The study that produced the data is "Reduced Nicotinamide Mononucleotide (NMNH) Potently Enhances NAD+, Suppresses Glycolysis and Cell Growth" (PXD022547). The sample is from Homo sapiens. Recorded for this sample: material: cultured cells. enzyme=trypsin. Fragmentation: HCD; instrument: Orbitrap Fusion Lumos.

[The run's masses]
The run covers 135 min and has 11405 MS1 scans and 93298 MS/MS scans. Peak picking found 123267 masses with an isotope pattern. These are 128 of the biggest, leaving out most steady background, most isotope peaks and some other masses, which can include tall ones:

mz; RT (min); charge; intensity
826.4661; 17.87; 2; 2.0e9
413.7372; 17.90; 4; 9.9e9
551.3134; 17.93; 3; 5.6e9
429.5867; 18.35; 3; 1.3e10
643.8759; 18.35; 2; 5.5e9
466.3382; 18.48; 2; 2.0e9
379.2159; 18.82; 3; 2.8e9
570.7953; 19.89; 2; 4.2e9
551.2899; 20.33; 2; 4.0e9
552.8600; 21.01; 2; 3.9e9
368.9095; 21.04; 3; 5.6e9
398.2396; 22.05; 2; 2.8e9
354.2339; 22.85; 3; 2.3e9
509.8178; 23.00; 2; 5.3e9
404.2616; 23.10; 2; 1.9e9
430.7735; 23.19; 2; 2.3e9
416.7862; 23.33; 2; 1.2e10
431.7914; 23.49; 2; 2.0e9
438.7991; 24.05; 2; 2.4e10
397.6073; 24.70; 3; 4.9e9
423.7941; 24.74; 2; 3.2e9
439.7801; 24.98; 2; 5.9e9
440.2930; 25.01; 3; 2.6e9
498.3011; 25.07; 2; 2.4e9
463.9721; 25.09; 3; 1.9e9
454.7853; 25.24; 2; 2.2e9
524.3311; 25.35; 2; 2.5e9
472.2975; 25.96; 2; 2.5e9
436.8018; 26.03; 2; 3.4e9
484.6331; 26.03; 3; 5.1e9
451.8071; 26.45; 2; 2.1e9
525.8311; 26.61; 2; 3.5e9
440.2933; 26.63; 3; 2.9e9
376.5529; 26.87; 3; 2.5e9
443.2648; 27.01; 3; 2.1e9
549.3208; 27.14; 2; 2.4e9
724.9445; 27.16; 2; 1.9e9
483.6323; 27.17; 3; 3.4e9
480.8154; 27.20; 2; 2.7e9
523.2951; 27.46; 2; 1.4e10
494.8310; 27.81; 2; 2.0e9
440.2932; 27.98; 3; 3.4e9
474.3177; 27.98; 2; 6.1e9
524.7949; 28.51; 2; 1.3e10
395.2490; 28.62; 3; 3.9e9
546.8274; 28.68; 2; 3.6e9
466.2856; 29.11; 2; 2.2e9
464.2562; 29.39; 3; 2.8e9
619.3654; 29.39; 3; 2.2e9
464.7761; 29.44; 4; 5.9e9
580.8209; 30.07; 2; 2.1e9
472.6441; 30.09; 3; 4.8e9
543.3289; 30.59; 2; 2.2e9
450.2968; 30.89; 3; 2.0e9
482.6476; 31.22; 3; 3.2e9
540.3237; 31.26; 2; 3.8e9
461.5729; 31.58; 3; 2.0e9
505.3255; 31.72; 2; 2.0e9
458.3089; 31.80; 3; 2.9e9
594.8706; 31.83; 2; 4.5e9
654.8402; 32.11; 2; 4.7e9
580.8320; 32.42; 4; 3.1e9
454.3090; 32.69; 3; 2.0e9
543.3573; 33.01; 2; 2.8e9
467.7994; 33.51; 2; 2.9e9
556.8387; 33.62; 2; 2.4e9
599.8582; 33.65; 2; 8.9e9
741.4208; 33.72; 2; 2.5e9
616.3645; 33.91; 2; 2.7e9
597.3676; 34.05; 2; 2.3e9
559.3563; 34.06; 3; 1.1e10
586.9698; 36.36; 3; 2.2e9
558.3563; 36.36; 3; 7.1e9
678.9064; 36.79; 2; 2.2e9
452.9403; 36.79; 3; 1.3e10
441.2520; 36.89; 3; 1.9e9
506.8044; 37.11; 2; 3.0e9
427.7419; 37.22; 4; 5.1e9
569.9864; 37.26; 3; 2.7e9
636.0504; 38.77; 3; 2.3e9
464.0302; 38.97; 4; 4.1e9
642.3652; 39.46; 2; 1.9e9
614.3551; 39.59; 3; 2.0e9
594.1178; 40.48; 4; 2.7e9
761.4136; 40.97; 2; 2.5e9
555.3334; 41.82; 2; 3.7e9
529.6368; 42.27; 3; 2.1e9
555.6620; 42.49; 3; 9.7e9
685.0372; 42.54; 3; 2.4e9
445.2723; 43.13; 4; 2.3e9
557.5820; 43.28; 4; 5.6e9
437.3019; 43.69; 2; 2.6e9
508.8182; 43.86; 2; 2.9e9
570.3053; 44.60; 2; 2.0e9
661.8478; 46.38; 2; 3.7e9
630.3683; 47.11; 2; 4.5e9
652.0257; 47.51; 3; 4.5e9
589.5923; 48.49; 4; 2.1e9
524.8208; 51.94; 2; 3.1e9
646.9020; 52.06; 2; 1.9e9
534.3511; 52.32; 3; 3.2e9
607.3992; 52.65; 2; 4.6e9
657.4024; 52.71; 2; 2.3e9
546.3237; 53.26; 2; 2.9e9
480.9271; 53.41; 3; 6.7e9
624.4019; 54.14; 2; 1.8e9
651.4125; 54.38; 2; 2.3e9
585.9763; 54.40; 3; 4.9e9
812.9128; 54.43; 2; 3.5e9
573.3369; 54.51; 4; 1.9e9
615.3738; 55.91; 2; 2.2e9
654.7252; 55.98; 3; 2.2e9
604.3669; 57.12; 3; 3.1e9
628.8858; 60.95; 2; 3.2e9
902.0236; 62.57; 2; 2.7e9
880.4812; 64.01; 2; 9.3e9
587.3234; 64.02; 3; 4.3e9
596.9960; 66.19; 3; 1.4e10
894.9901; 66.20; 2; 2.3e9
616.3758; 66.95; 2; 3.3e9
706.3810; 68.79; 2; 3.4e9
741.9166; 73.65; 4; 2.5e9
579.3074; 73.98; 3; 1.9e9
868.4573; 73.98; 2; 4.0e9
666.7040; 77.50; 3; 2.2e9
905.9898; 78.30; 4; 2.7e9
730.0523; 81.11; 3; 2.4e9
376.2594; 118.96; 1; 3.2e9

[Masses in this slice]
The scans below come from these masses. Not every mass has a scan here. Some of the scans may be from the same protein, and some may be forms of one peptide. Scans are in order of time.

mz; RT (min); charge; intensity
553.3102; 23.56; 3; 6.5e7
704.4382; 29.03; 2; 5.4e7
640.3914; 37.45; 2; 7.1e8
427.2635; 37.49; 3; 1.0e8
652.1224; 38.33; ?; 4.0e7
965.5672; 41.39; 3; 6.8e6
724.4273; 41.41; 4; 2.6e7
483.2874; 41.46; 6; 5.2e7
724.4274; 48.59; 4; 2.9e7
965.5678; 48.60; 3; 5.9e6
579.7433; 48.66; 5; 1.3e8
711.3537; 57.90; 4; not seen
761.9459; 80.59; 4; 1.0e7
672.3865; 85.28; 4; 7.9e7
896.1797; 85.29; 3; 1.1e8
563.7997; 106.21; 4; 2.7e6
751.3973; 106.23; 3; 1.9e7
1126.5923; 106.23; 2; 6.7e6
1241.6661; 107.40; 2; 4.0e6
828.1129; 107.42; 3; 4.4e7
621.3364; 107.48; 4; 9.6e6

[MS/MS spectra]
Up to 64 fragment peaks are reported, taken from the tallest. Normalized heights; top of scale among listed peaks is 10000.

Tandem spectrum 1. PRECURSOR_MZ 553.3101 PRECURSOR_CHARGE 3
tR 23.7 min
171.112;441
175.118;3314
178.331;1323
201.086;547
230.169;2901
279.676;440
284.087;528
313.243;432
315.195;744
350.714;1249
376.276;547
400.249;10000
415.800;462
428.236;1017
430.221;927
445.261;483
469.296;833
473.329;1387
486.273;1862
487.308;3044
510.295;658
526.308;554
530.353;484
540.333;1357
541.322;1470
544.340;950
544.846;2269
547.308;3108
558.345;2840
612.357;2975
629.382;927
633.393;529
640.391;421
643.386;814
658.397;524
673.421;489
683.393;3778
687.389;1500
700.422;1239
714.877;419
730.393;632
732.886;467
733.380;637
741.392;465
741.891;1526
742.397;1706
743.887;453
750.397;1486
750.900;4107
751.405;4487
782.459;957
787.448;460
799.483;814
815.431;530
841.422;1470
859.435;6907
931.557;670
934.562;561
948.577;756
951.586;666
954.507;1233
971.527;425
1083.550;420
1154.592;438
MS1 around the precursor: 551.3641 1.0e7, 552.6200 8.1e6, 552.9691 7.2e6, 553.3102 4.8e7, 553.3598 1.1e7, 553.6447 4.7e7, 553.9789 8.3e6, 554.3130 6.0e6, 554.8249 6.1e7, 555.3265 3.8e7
What each peak is:
ion	m/z
y1	175.12
cleaved tag	230.17
b3-H2O	469.30
b3	487.31
a4	530.35
b4-H2O	540.33
p-H2O+++	547.31
b4	558.35
b5	629.38
b6	700.42
y10-NH3	1083.55
y11-NH3	1154.59
Putative peptide: (tmt)-LSGAAARGDVQEVR, high, 85%; else something unlisted, very low, 15%

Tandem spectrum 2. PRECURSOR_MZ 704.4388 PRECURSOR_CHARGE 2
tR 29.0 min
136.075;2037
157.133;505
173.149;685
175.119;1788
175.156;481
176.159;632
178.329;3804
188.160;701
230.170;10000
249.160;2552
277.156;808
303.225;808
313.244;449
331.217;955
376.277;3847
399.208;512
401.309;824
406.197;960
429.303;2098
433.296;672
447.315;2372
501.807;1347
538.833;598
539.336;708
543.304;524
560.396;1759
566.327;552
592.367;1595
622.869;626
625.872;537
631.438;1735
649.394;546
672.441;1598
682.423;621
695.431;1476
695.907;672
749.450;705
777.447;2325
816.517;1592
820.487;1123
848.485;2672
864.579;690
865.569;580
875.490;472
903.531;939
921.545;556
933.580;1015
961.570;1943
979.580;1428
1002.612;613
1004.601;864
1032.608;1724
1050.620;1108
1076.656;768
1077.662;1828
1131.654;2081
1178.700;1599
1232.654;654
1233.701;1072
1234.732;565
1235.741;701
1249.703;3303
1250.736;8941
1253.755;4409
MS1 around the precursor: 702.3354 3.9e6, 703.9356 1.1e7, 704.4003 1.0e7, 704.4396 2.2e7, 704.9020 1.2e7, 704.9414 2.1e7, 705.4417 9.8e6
What each peak is:
ion	m/z
Y immonium	136.08
cleaved tag	230.17
y1	376.28
a2	401.31
b2	429.30
y2	447.32
y3	560.40
b3	592.37
y4	631.44
b4	649.39
p-H2O++	695.43
a5	749.45
b5	777.45
y6	816.52
a6	820.49
b6	848.49
a7	933.58
b7	961.57
y7	979.58
b8	1032.61
y8	1050.62
Putative peptide: K(tmt)AYGQALAK(tmt), high, 90%; else (tmt)-KAYGQALAK(tmt), very low, 5%
The fragments leave the site open.

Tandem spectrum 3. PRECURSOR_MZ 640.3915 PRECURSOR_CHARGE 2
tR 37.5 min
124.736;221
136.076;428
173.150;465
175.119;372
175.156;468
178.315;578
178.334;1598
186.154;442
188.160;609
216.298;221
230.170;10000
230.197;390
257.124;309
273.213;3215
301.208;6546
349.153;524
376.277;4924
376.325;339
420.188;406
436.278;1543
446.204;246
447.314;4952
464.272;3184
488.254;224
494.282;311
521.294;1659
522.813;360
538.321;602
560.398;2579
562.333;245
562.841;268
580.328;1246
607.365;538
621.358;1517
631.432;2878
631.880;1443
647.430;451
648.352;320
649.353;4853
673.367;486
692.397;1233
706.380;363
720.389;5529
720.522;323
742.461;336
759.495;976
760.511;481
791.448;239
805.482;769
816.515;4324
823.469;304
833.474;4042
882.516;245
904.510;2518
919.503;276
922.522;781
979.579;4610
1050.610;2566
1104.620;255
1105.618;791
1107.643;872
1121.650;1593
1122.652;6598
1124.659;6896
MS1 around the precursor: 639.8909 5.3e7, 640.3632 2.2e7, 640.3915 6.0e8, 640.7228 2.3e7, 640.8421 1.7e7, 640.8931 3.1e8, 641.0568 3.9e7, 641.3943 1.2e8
Compared with scan 2, this peptide measures about 128.09 Da lighter. The peaks in common include that scan's y1, y2, y3, y4, y6 and y7. Shifted by that mass: scan 2's b2 to 301.21 (b1 here), b3 to 464.27 (b2 here), b4 to 521.29 (b3 here), b5 to 649.35 (b4 here), b6 to 720.39 (b5 here).
What each peak is:
ion	m/z
Y immonium	136.08
cleaved tag	230.17
internal GQA	257.12
a1	273.21
b1	301.21
internal YGQ	349.15
y1	376.28
internal YGQA	420.19
a2	436.28
y2	447.31
b2	464.27
b3	521.29
y3	560.40
a4	621.36
y4	631.43
p-NH3++	631.88
b4	649.35
a5	692.40
b5	720.39
y5-NH3	742.46
y5	759.50
a6	805.48
y6	816.52
b6	833.47
b7	904.51
y7	979.58
Putative peptide: (tmt)-AYGQALAK(tmt), very high, 99%
Likely co-fragmented peptide: (tmt)-TYLPSQVSR, charge 2, m/z 640.36; its peaks: y1 175.12, b2 494.28, b3 607.37, y6 673.37, b5 791.45, b8 1105.62

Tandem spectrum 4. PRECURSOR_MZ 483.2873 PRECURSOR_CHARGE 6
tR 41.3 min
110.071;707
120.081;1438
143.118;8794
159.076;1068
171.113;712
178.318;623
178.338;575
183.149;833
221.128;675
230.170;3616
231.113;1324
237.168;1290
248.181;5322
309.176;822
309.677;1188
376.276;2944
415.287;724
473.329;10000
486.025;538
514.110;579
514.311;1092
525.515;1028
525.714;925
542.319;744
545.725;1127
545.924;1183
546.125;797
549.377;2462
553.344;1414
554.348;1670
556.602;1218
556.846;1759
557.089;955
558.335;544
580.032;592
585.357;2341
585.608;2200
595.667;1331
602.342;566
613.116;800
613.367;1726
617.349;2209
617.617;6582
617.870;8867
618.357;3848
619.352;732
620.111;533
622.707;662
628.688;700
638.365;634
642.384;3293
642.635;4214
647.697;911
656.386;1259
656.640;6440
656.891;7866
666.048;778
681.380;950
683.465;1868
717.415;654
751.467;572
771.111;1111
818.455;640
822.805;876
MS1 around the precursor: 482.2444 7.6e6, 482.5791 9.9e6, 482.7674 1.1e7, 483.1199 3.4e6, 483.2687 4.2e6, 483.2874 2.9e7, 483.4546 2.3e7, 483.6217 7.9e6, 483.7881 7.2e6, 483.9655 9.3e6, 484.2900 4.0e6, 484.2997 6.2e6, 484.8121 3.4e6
What each peak is:
ion	m/z
H immonium	110.07
cleaved tag	230.17
y2++	237.17
y1	376.28
y2	473.33
y6++	549.38
y4	683.47
Putative peptide: (tmt)-GITGVEDK(tmt)ESWHGK(tmt)PLPK(tmt), high, 90%

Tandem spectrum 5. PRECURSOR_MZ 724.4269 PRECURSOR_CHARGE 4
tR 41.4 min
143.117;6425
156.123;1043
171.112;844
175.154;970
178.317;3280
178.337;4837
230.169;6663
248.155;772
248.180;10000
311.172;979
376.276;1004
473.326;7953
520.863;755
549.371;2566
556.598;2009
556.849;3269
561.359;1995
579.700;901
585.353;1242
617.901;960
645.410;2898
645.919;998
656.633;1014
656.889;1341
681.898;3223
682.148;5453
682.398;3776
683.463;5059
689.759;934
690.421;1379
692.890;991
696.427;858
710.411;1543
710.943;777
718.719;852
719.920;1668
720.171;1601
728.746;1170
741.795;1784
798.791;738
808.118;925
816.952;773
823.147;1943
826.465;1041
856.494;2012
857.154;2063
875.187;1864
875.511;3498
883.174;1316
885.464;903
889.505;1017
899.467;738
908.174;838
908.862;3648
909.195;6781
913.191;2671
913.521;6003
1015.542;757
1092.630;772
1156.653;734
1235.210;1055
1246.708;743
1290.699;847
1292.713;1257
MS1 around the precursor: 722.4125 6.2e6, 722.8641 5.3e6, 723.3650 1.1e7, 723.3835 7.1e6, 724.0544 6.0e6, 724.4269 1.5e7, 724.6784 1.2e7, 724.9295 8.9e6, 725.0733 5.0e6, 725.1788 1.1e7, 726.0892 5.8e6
Same neutral mass as scan 4, in a different charge state and at about the same time. Recurring here: scan 4's y1, y2, y4 and y6++.
What each peak is:
ion	m/z
cleaved tag	230.17
y1	376.28
y2	473.33
y5++	520.86
y6++	549.37
y7++	617.90
y4	683.46
y8++	710.94
p-H2O++++	719.92
p-NH3++++	720.17
y15+++	798.79
b16+++	808.12
b12++	899.47
Putative peptide: (tmt)-GITGVEDK(tmt)ESWHGK(tmt)PLPK(tmt), high, 90%

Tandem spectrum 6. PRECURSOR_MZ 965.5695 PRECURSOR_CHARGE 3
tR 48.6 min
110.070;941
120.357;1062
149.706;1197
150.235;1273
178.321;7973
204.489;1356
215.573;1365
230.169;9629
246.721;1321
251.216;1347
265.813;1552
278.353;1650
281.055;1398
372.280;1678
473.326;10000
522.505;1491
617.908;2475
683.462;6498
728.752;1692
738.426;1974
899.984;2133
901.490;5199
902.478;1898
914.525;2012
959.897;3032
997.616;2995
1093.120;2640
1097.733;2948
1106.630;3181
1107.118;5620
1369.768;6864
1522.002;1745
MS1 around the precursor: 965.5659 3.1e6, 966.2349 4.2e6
Same neutral mass as scan 5, at another charge, but 7 min later. Recurring here: scan 5's y2, y4 and y7++.
What each peak is:
ion	m/z
H immonium	110.07
cleaved tag	230.17
a2	372.28
y2	473.33
y7++	617.91
y4	683.46
internal WHGK(tmt)	738.43
b7	901.49
p-NH3+++	959.90
y11++	997.62
y6	1097.73
b14++	1106.63
b9-H2O	1369.77
Putative peptide: (tmt)-GITGVEDK(tmt)ESWHGK(tmt)PLPK(tmt), high, 90%

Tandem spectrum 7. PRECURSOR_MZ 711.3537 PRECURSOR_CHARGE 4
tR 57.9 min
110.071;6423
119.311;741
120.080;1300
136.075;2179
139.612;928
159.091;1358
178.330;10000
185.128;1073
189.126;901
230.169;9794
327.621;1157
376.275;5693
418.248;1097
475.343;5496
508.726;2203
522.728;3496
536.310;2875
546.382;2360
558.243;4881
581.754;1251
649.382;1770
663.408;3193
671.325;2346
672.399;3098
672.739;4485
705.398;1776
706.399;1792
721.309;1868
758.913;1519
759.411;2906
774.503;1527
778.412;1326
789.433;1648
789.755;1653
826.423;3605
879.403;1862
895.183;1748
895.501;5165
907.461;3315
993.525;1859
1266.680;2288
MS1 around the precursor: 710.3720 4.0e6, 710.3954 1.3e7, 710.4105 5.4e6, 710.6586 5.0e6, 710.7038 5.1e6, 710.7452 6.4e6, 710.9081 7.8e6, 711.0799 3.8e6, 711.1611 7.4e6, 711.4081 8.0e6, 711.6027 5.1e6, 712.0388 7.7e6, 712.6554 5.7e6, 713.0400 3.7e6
What each peak is:
ion	m/z
H immonium	110.07
F immonium	120.08
W immonium	159.09
cleaved tag	230.17
y1	376.28
b8++	522.73
y2	536.31
b9++	558.24
y3	649.38
b11++	671.33
b6	721.31
y5	907.46
Putative peptide: RC(cam)EAFGWHAIIVDGHSVEELC(cam)K(tmt), high, 90%

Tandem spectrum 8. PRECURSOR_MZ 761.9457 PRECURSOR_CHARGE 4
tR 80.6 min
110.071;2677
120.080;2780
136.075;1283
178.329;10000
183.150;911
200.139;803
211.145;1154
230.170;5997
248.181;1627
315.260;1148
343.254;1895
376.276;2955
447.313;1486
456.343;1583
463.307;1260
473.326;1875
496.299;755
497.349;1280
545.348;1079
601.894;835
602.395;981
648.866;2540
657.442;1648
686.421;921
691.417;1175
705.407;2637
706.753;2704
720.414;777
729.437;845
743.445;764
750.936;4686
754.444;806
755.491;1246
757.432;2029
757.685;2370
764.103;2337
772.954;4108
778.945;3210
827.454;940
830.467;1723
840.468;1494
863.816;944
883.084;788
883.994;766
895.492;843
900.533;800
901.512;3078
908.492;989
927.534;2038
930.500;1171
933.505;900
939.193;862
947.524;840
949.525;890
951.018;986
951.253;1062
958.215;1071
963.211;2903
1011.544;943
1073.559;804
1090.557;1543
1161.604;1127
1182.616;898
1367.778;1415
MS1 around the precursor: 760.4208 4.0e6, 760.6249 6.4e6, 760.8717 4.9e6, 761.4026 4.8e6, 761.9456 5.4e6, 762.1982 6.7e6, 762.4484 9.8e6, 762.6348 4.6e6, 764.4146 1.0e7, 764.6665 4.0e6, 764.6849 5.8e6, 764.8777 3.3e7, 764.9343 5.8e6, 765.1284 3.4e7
What each peak is:
ion	m/z
F immonium	120.08
cleaved tag	230.17
a1	315.26
b1	343.25
y1	376.28
b2	456.34
y4++	497.35
y12+++	706.75
y8++	729.44
b10++	750.94
b5	755.49
p-NH3++++	757.69
y14+++	764.10
y9++	772.95
y10++	830.47
y17+++	863.82
y18+++	901.51
b7	927.53
Putative peptide: (tmt)-IIALDGDTK(tmt)N(deam)STFSEIFK(tmt)K(tmt), very high, 99%

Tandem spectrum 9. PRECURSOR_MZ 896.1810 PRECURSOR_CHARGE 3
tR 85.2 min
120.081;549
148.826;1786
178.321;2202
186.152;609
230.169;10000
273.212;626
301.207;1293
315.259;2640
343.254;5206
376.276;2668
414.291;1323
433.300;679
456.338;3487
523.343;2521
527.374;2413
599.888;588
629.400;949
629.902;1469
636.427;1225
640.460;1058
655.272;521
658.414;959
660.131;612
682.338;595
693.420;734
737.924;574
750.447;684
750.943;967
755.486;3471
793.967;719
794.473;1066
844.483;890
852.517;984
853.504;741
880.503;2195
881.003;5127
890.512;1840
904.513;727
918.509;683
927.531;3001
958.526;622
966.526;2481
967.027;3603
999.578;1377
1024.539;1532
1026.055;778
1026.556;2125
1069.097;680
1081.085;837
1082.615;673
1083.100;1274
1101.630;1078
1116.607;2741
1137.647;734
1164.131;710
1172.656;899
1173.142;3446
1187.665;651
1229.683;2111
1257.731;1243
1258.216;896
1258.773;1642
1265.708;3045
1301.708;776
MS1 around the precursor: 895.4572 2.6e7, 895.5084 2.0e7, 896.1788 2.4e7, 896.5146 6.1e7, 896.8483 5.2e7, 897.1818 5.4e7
Against scan 8, this peptide measures about 358.23 Da lighter. Recurring here: scan 8's b1, b2, b5, b7 and y1.
What each peak is:
ion	m/z
F immonium	120.08
cleaved tag	230.17
a1	315.26
b1	343.25
y1	376.28
b2	456.34
y2	523.34
b3	527.37
y3	636.43
b4	640.46
b9++	693.42
b10++	750.45
b10++ iso1	750.94
b5	755.49
b11++	793.97
b11++ iso1	794.47
b12++	844.48
y11++	880.50
p-NH3+++	890.51
b7	927.53
y13++	966.53
y13++ iso1	967.03
y6	999.58
b15++	1026.06
y17-NH3++	1164.13
y17++	1172.66
y8	1187.67
y9	1301.71
Putative peptide: (tmt)-IIALDGDTK(tmt)NSTFSEIFK(tmt), very high, 99%

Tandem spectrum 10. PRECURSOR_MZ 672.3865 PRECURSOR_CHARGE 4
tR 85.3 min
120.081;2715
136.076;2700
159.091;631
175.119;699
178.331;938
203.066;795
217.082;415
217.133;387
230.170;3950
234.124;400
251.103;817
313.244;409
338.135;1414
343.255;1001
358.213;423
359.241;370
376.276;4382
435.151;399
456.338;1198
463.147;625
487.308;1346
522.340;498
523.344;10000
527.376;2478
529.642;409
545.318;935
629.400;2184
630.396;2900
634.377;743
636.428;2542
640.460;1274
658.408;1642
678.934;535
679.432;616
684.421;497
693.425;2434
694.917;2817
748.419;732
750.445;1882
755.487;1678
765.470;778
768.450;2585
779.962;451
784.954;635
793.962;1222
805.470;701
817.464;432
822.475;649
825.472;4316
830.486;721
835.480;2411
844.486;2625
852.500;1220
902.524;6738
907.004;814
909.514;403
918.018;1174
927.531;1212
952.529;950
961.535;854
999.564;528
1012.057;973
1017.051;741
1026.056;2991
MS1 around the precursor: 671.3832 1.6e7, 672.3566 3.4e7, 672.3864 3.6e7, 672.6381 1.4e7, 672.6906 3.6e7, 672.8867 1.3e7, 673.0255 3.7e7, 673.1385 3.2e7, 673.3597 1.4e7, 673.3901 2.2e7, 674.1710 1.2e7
Same neutral mass as scan 9, in a different charge state and at about the same time. Shared peaks include that scan's b10++, b11++, b12++, b15++, y1, y2, y3 and y6.
What each peak is:
ion	m/z
F immonium	120.08
internal DT	217.08
cleaved tag	230.17
b1	343.26
y1	376.28
b2	456.34
y2	523.34
b3	527.38
y3	636.43
b4	640.46
b9-H2O++	684.42
b9++	693.43
b10++	750.45
b5	755.49
y4	765.47
b11-H2O++	784.95
b11++	793.96
y5-NH3	835.48
b12++	844.49
y5	852.50
b13++	918.02
b7	927.53
b14-H2O++	952.53
b14++	961.54
y6	999.56
b15-H2O++	1017.05
b15++	1026.06
Putative peptide: (tmt)-IIALDGDTK(tmt)NSTFSEIFK(tmt), very high, 99%

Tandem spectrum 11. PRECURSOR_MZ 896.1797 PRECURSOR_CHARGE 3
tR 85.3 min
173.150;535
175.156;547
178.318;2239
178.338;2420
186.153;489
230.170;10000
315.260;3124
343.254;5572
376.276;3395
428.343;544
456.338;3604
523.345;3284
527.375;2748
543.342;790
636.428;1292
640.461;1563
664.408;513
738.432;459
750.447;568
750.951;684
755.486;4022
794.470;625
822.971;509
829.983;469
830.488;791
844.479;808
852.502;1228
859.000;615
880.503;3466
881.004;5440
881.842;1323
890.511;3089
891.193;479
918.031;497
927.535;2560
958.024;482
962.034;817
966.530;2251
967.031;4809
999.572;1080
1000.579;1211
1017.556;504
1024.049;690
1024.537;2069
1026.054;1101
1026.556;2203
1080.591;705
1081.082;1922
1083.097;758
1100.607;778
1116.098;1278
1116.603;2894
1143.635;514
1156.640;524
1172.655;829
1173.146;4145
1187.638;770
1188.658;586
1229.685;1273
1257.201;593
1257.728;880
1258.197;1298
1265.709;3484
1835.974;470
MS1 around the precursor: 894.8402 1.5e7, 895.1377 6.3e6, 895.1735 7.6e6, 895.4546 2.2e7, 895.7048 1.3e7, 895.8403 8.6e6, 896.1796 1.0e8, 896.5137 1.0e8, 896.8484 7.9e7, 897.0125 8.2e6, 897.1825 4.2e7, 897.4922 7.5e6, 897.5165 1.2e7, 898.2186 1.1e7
Same neutral mass as scan 10, at another charge and at about the same time. The peaks in common include that scan's b12++, b13++, b15++, y1, y2, y3, y5 and y6.
What each peak is:
ion	m/z
cleaved tag	230.17
a1	315.26
b1	343.25
y1	376.28
a2	428.34
b2	456.34
y2	523.35
b3	527.38
y3	636.43
b4	640.46
b10++	750.45
b10++ iso1	750.95
b5	755.49
y10++	829.98
y10++ iso1	830.49
b12++	844.48
y5	852.50
y11++	880.50
y11++ iso1	881.00
p-NH3+++	890.51
b13++	918.03
b7	927.54
y13-NH3++	958.02
y13++	966.53
y13++ iso1	967.03
y6	999.57
y6 iso1	1000.58
b15-NH3++	1017.56
y14++	1024.05
b15++	1026.05
b15++ iso1	1026.56
y15++	1080.59
y7	1100.61
y16++	1116.10
y16++ iso1	1116.60
y17++	1172.66
y8	1187.64
Putative peptide: (tmt)-IIALDGDTK(tmt)NSTFSEIFK(tmt), very high, 99%

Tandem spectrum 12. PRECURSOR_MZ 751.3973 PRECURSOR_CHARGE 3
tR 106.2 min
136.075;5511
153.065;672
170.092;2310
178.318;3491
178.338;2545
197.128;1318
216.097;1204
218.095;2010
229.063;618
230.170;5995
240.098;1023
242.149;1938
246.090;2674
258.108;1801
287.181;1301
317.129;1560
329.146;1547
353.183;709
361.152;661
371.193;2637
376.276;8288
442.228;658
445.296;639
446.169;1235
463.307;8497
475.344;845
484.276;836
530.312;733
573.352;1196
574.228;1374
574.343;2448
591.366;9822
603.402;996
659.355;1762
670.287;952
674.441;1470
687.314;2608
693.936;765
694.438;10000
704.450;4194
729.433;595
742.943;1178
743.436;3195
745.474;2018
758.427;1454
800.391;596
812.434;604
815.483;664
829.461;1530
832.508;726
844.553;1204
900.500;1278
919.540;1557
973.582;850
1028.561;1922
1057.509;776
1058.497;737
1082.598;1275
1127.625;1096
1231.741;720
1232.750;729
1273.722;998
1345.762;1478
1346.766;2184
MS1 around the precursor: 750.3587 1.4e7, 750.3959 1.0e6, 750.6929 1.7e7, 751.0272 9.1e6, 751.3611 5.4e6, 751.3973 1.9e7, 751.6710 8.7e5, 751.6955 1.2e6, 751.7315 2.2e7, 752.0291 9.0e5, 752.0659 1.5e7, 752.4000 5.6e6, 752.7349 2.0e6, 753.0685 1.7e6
What each peak is:
ion	m/z
Y immonium	136.08
internal SQ	216.10
a2	218.10
b2-NH3	229.06
cleaved tag	230.17
internal EQ-H2O	240.10
internal QI	242.15
b2	246.09
internal EQ	258.11
y3-H2O++	287.18
b3	317.13
internal AEQ	329.15
internal EQI-H2O	353.18
internal EQI	371.19
y1	376.28
internal AEQI	442.23
y2-H2O	445.30
b4	446.17
y2	463.31
internal EQII	484.28
y3-H2O	573.35
b5	574.23
y3-NH3	574.34
y3	591.37
b6-NH3	670.29
b6	687.31
y4	704.45
b7	800.39
y5-NH3	815.48
y5	832.51
y6	919.54
y7	1082.60
Putative peptide: NMAEQIIQEIYSQIQSK(tmt), very high, 99%

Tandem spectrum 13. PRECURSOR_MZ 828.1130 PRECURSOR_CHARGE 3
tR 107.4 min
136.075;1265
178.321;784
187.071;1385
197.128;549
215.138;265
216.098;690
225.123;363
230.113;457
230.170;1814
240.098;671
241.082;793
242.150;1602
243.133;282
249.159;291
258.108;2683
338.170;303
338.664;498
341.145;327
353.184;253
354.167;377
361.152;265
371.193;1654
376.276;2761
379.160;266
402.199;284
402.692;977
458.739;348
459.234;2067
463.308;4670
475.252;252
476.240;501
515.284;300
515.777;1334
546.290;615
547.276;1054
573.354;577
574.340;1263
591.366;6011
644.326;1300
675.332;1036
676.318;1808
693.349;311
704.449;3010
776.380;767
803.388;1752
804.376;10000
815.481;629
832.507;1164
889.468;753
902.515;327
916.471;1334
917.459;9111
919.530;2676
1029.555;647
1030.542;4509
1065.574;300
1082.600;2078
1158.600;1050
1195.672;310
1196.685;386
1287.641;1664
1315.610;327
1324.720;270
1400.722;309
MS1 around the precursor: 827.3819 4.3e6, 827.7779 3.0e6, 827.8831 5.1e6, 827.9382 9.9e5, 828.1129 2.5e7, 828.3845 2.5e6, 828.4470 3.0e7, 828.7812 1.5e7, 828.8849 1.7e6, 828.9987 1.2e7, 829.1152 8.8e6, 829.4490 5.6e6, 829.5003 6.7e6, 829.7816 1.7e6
Against scan 12, the neutral mass is about 230.15 Da heavier. The peaks in common include scan 12's y1, y2, y3, y4, y5, y6 and y7. Moved by the same mass: that scan's b2 to 476.24, b3 to 547.28, b4 to 676.32, b5 to 804.38, b6 to 917.46.
What each peak is:
ion	m/z
Y immonium	136.08
internal EI-CO	215.14
internal SQ	216.10
internal EI-H2O	225.12
internal EQ-CO	230.11
cleaved tag	230.17
internal EQ-H2O	240.10
internal QI	242.15
internal EI	243.13
internal EQ	258.11
internal EQI-H2O	353.18
internal YSQ-H2O	361.15
internal EQI	371.19
y1	376.28
internal YSQ	379.16
y2	463.31
b2	476.24
b3	547.28
y3-H2O	573.35
y3-NH3	574.34
y3	591.37
b4	676.32
y4	704.45
a5	776.38
b5	804.38
y5-NH3	815.48
y5	832.51
a6	889.47
y6-NH3	902.52
b6	917.46
y6	919.53
b7	1030.54
y7-NH3	1065.57
y7	1082.60
b8	1158.60
y8	1195.67
y8 iso1	1196.69
b9	1287.64
y9	1324.72
b10	1400.72
Putative peptide: (tmt)-N(deam)MAEQIIQEIYSQIQSK(tmt), moderate, 80%; else (tmt)-NMAEQ(deam)IIQEIYSQIQSK(tmt), very low, 15%
The fragments leave the site open.

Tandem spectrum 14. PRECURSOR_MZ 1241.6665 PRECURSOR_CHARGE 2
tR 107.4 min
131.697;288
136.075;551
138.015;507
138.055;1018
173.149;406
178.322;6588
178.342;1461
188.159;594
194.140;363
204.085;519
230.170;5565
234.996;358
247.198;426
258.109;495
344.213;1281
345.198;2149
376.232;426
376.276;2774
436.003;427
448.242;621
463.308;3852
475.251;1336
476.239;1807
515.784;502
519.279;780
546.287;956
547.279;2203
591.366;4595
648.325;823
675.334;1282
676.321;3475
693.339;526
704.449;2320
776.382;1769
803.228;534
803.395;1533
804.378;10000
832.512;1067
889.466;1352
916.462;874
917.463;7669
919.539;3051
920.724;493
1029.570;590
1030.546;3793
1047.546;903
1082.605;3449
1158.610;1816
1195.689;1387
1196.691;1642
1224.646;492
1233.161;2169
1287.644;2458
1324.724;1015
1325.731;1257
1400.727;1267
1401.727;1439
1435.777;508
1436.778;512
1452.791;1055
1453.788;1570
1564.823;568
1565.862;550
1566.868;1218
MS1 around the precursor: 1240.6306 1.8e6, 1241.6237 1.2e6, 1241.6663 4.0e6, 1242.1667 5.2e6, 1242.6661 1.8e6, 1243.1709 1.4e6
Relative to scan 12, this peptide measures about 230.15 Da heavier. Shared peaks include that scan's y1, y2, y3, y4, y5, y6 and y7. Moved by the same mass: scan 12's b2 to 476.24, b3 to 547.28, b4 to 676.32, b5 to 804.38, b6 to 917.46.
What each peak is:
ion	m/z
Y immonium	136.08
cleaved tag	230.17
internal EQ	258.11
b1	345.20
y1	376.28
a2	448.24
y2	463.31
b2	476.24
a3	519.28
b3	547.28
y3	591.37
a4	648.33
b4	676.32
y4	704.45
a5	776.38
b5	804.38
y5	832.51
a6	889.47
b6	917.46
y6	919.54
b7	1030.55
y7	1082.61
b8	1158.61
y8	1195.69
y8 iso1	1196.69
p-NH3++	1233.16
b9	1287.64
y9	1324.72
y9 iso1	1325.73
b10	1400.73
b10 iso1	1401.73
y10-NH3	1435.78
y10-NH3 iso1	1436.78
y10	1452.79
y10 iso1	1453.79
y11	1565.86
Putative peptide: (tmt)-N(deam)MAEQIIQEIYSQIQSK(tmt), high, 95%

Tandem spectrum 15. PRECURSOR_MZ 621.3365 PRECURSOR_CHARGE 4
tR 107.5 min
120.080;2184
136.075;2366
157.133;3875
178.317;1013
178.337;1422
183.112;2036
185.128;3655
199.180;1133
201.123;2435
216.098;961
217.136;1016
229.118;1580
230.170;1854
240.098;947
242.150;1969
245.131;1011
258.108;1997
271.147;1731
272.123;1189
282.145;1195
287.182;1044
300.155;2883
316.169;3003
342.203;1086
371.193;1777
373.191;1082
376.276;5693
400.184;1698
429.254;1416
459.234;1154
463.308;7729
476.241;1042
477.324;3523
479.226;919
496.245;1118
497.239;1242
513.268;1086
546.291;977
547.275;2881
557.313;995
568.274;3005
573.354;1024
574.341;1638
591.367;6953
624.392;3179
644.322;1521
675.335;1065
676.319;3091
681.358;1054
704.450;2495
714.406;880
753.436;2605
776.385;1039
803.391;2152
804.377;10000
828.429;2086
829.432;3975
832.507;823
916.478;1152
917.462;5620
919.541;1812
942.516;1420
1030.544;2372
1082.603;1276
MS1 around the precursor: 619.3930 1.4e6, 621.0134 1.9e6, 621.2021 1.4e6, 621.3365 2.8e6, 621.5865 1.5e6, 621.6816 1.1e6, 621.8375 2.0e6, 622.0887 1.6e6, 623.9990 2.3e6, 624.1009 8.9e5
Same neutral mass as scan 14, in a different charge state and at about the same time. Recurring here: that scan's b7, y1, y2, y3, y4, y5, y6 and y7.
What each peak is:
ion	m/z
Y immonium	136.08
internal SQ	216.10
cleaved tag	230.17
internal EQ-H2O	240.10
internal QI	242.15
internal EQ	258.11
y3-H2O++	287.18
internal EQI	371.19
y1	376.28
y2	463.31
b2	476.24
b3	547.28
y3-H2O	573.35
y3-NH3	574.34
y3	591.37
b4	676.32
y4	704.45
a5	776.39
b5	804.38
y5	832.51
b6	917.46
y6	919.54
b7	1030.54
y7	1082.60
Putative peptide: (tmt)-N(deam)MAEQIIQEIYSQIQSK(tmt), high, 95%

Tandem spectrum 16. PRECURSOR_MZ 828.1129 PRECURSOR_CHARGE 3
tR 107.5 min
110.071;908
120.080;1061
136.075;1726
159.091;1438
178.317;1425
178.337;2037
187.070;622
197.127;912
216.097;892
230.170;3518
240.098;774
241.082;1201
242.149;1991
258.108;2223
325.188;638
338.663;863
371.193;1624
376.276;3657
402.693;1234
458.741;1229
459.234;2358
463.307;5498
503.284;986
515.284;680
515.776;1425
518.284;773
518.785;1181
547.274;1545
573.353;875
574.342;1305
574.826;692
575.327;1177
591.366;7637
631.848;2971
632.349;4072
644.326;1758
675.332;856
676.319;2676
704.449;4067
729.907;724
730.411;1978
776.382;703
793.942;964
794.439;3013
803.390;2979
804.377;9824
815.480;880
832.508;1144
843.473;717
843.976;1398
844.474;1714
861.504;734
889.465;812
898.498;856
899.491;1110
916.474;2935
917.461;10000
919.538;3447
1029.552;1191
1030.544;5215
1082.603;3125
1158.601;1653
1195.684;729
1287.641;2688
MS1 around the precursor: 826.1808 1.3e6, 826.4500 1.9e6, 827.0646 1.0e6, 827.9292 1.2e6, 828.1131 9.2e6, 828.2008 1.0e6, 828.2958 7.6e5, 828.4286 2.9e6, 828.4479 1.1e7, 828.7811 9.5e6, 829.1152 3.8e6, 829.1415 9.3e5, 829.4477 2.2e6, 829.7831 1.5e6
Same neutral mass as scan 15, at another charge and at about the same time. Recurring here: scan 15's b7, y1, y2, y3, y4, y5, y6 and y7.
What each peak is:
ion	m/z
Y immonium	136.08
internal SQ	216.10
cleaved tag	230.17
internal EQ-H2O	240.10
internal QI	242.15
internal EQ	258.11
internal EQI	371.19
y1	376.28
y2	463.31
b3	547.27
y3-H2O	573.35
y3-NH3	574.34
y3	591.37
b4	676.32
y4	704.45
a5	776.38
b5	804.38
y5-NH3	815.48
y5	832.51
a6	889.47
b6	917.46
y6	919.54
b7	1030.54
y7	1082.60
b8	1158.60
y8	1195.68
b9	1287.64
Putative peptide: (tmt)-N(deam)MAEQIIQEIYSQIQSK(tmt), high, 95%

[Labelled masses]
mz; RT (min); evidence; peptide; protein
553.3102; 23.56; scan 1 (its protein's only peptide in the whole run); (tmt)-LSGAAARGDVQEVR; CDKN2D (rests on one peptide)
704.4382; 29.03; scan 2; K(tmt)AYGQALAK(tmt) (site uncertain); TKT
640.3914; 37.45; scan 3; (tmt)-AYGQALAK(tmt); TKT
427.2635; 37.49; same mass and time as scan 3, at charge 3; (tmt)-AYGQALAK(tmt); TKT
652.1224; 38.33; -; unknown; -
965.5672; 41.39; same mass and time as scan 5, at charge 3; (tmt)-GITGVEDK(tmt)ESWHGK(tmt)PLPK(tmt); TKT
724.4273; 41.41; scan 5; (tmt)-GITGVEDK(tmt)ESWHGK(tmt)PLPK(tmt); TKT
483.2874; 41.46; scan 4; (tmt)-GITGVEDK(tmt)ESWHGK(tmt)PLPK(tmt); TKT
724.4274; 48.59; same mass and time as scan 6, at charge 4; (tmt)-GITGVEDK(tmt)ESWHGK(tmt)PLPK(tmt); TKT
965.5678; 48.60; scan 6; (tmt)-GITGVEDK(tmt)ESWHGK(tmt)PLPK(tmt); TKT
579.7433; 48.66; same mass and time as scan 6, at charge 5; (tmt)-GITGVEDK(tmt)ESWHGK(tmt)PLPK(tmt); TKT
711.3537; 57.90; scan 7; RC(cam)EAFGWHAIIVDGHSVEELC(cam)K(tmt); TKT
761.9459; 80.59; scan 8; (tmt)-IIALDGDTK(tmt)N(deam)STFSEIFK(tmt)K(tmt); TKT
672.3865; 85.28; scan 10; (tmt)-IIALDGDTK(tmt)NSTFSEIFK(tmt); TKT
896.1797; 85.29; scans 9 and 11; (tmt)-IIALDGDTK(tmt)NSTFSEIFK(tmt); TKT
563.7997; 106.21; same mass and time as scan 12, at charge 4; NMAEQIIQEIYSQIQSK(tmt); TKT
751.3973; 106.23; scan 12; NMAEQIIQEIYSQIQSK(tmt); TKT
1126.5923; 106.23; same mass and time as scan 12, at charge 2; NMAEQIIQEIYSQIQSK(tmt); TKT
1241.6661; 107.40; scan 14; (tmt)-N(deam)MAEQIIQEIYSQIQSK(tmt); TKT
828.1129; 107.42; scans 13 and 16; (tmt)-N(deam)MAEQIIQEIYSQIQSK(tmt); TKT
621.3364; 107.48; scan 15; (tmt)-N(deam)MAEQIIQEIYSQIQSK(tmt); TKT

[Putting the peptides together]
- Scans 2, 3, 4, 5, 6, 7, 8, 9, 10, 11, 12, 13, 14, 15 and 16: 7 peptides of Transketolase (TKT, P29401). These scans cover residues 205-226, 247-281, 319-327 and 335-353 of its 623 residues.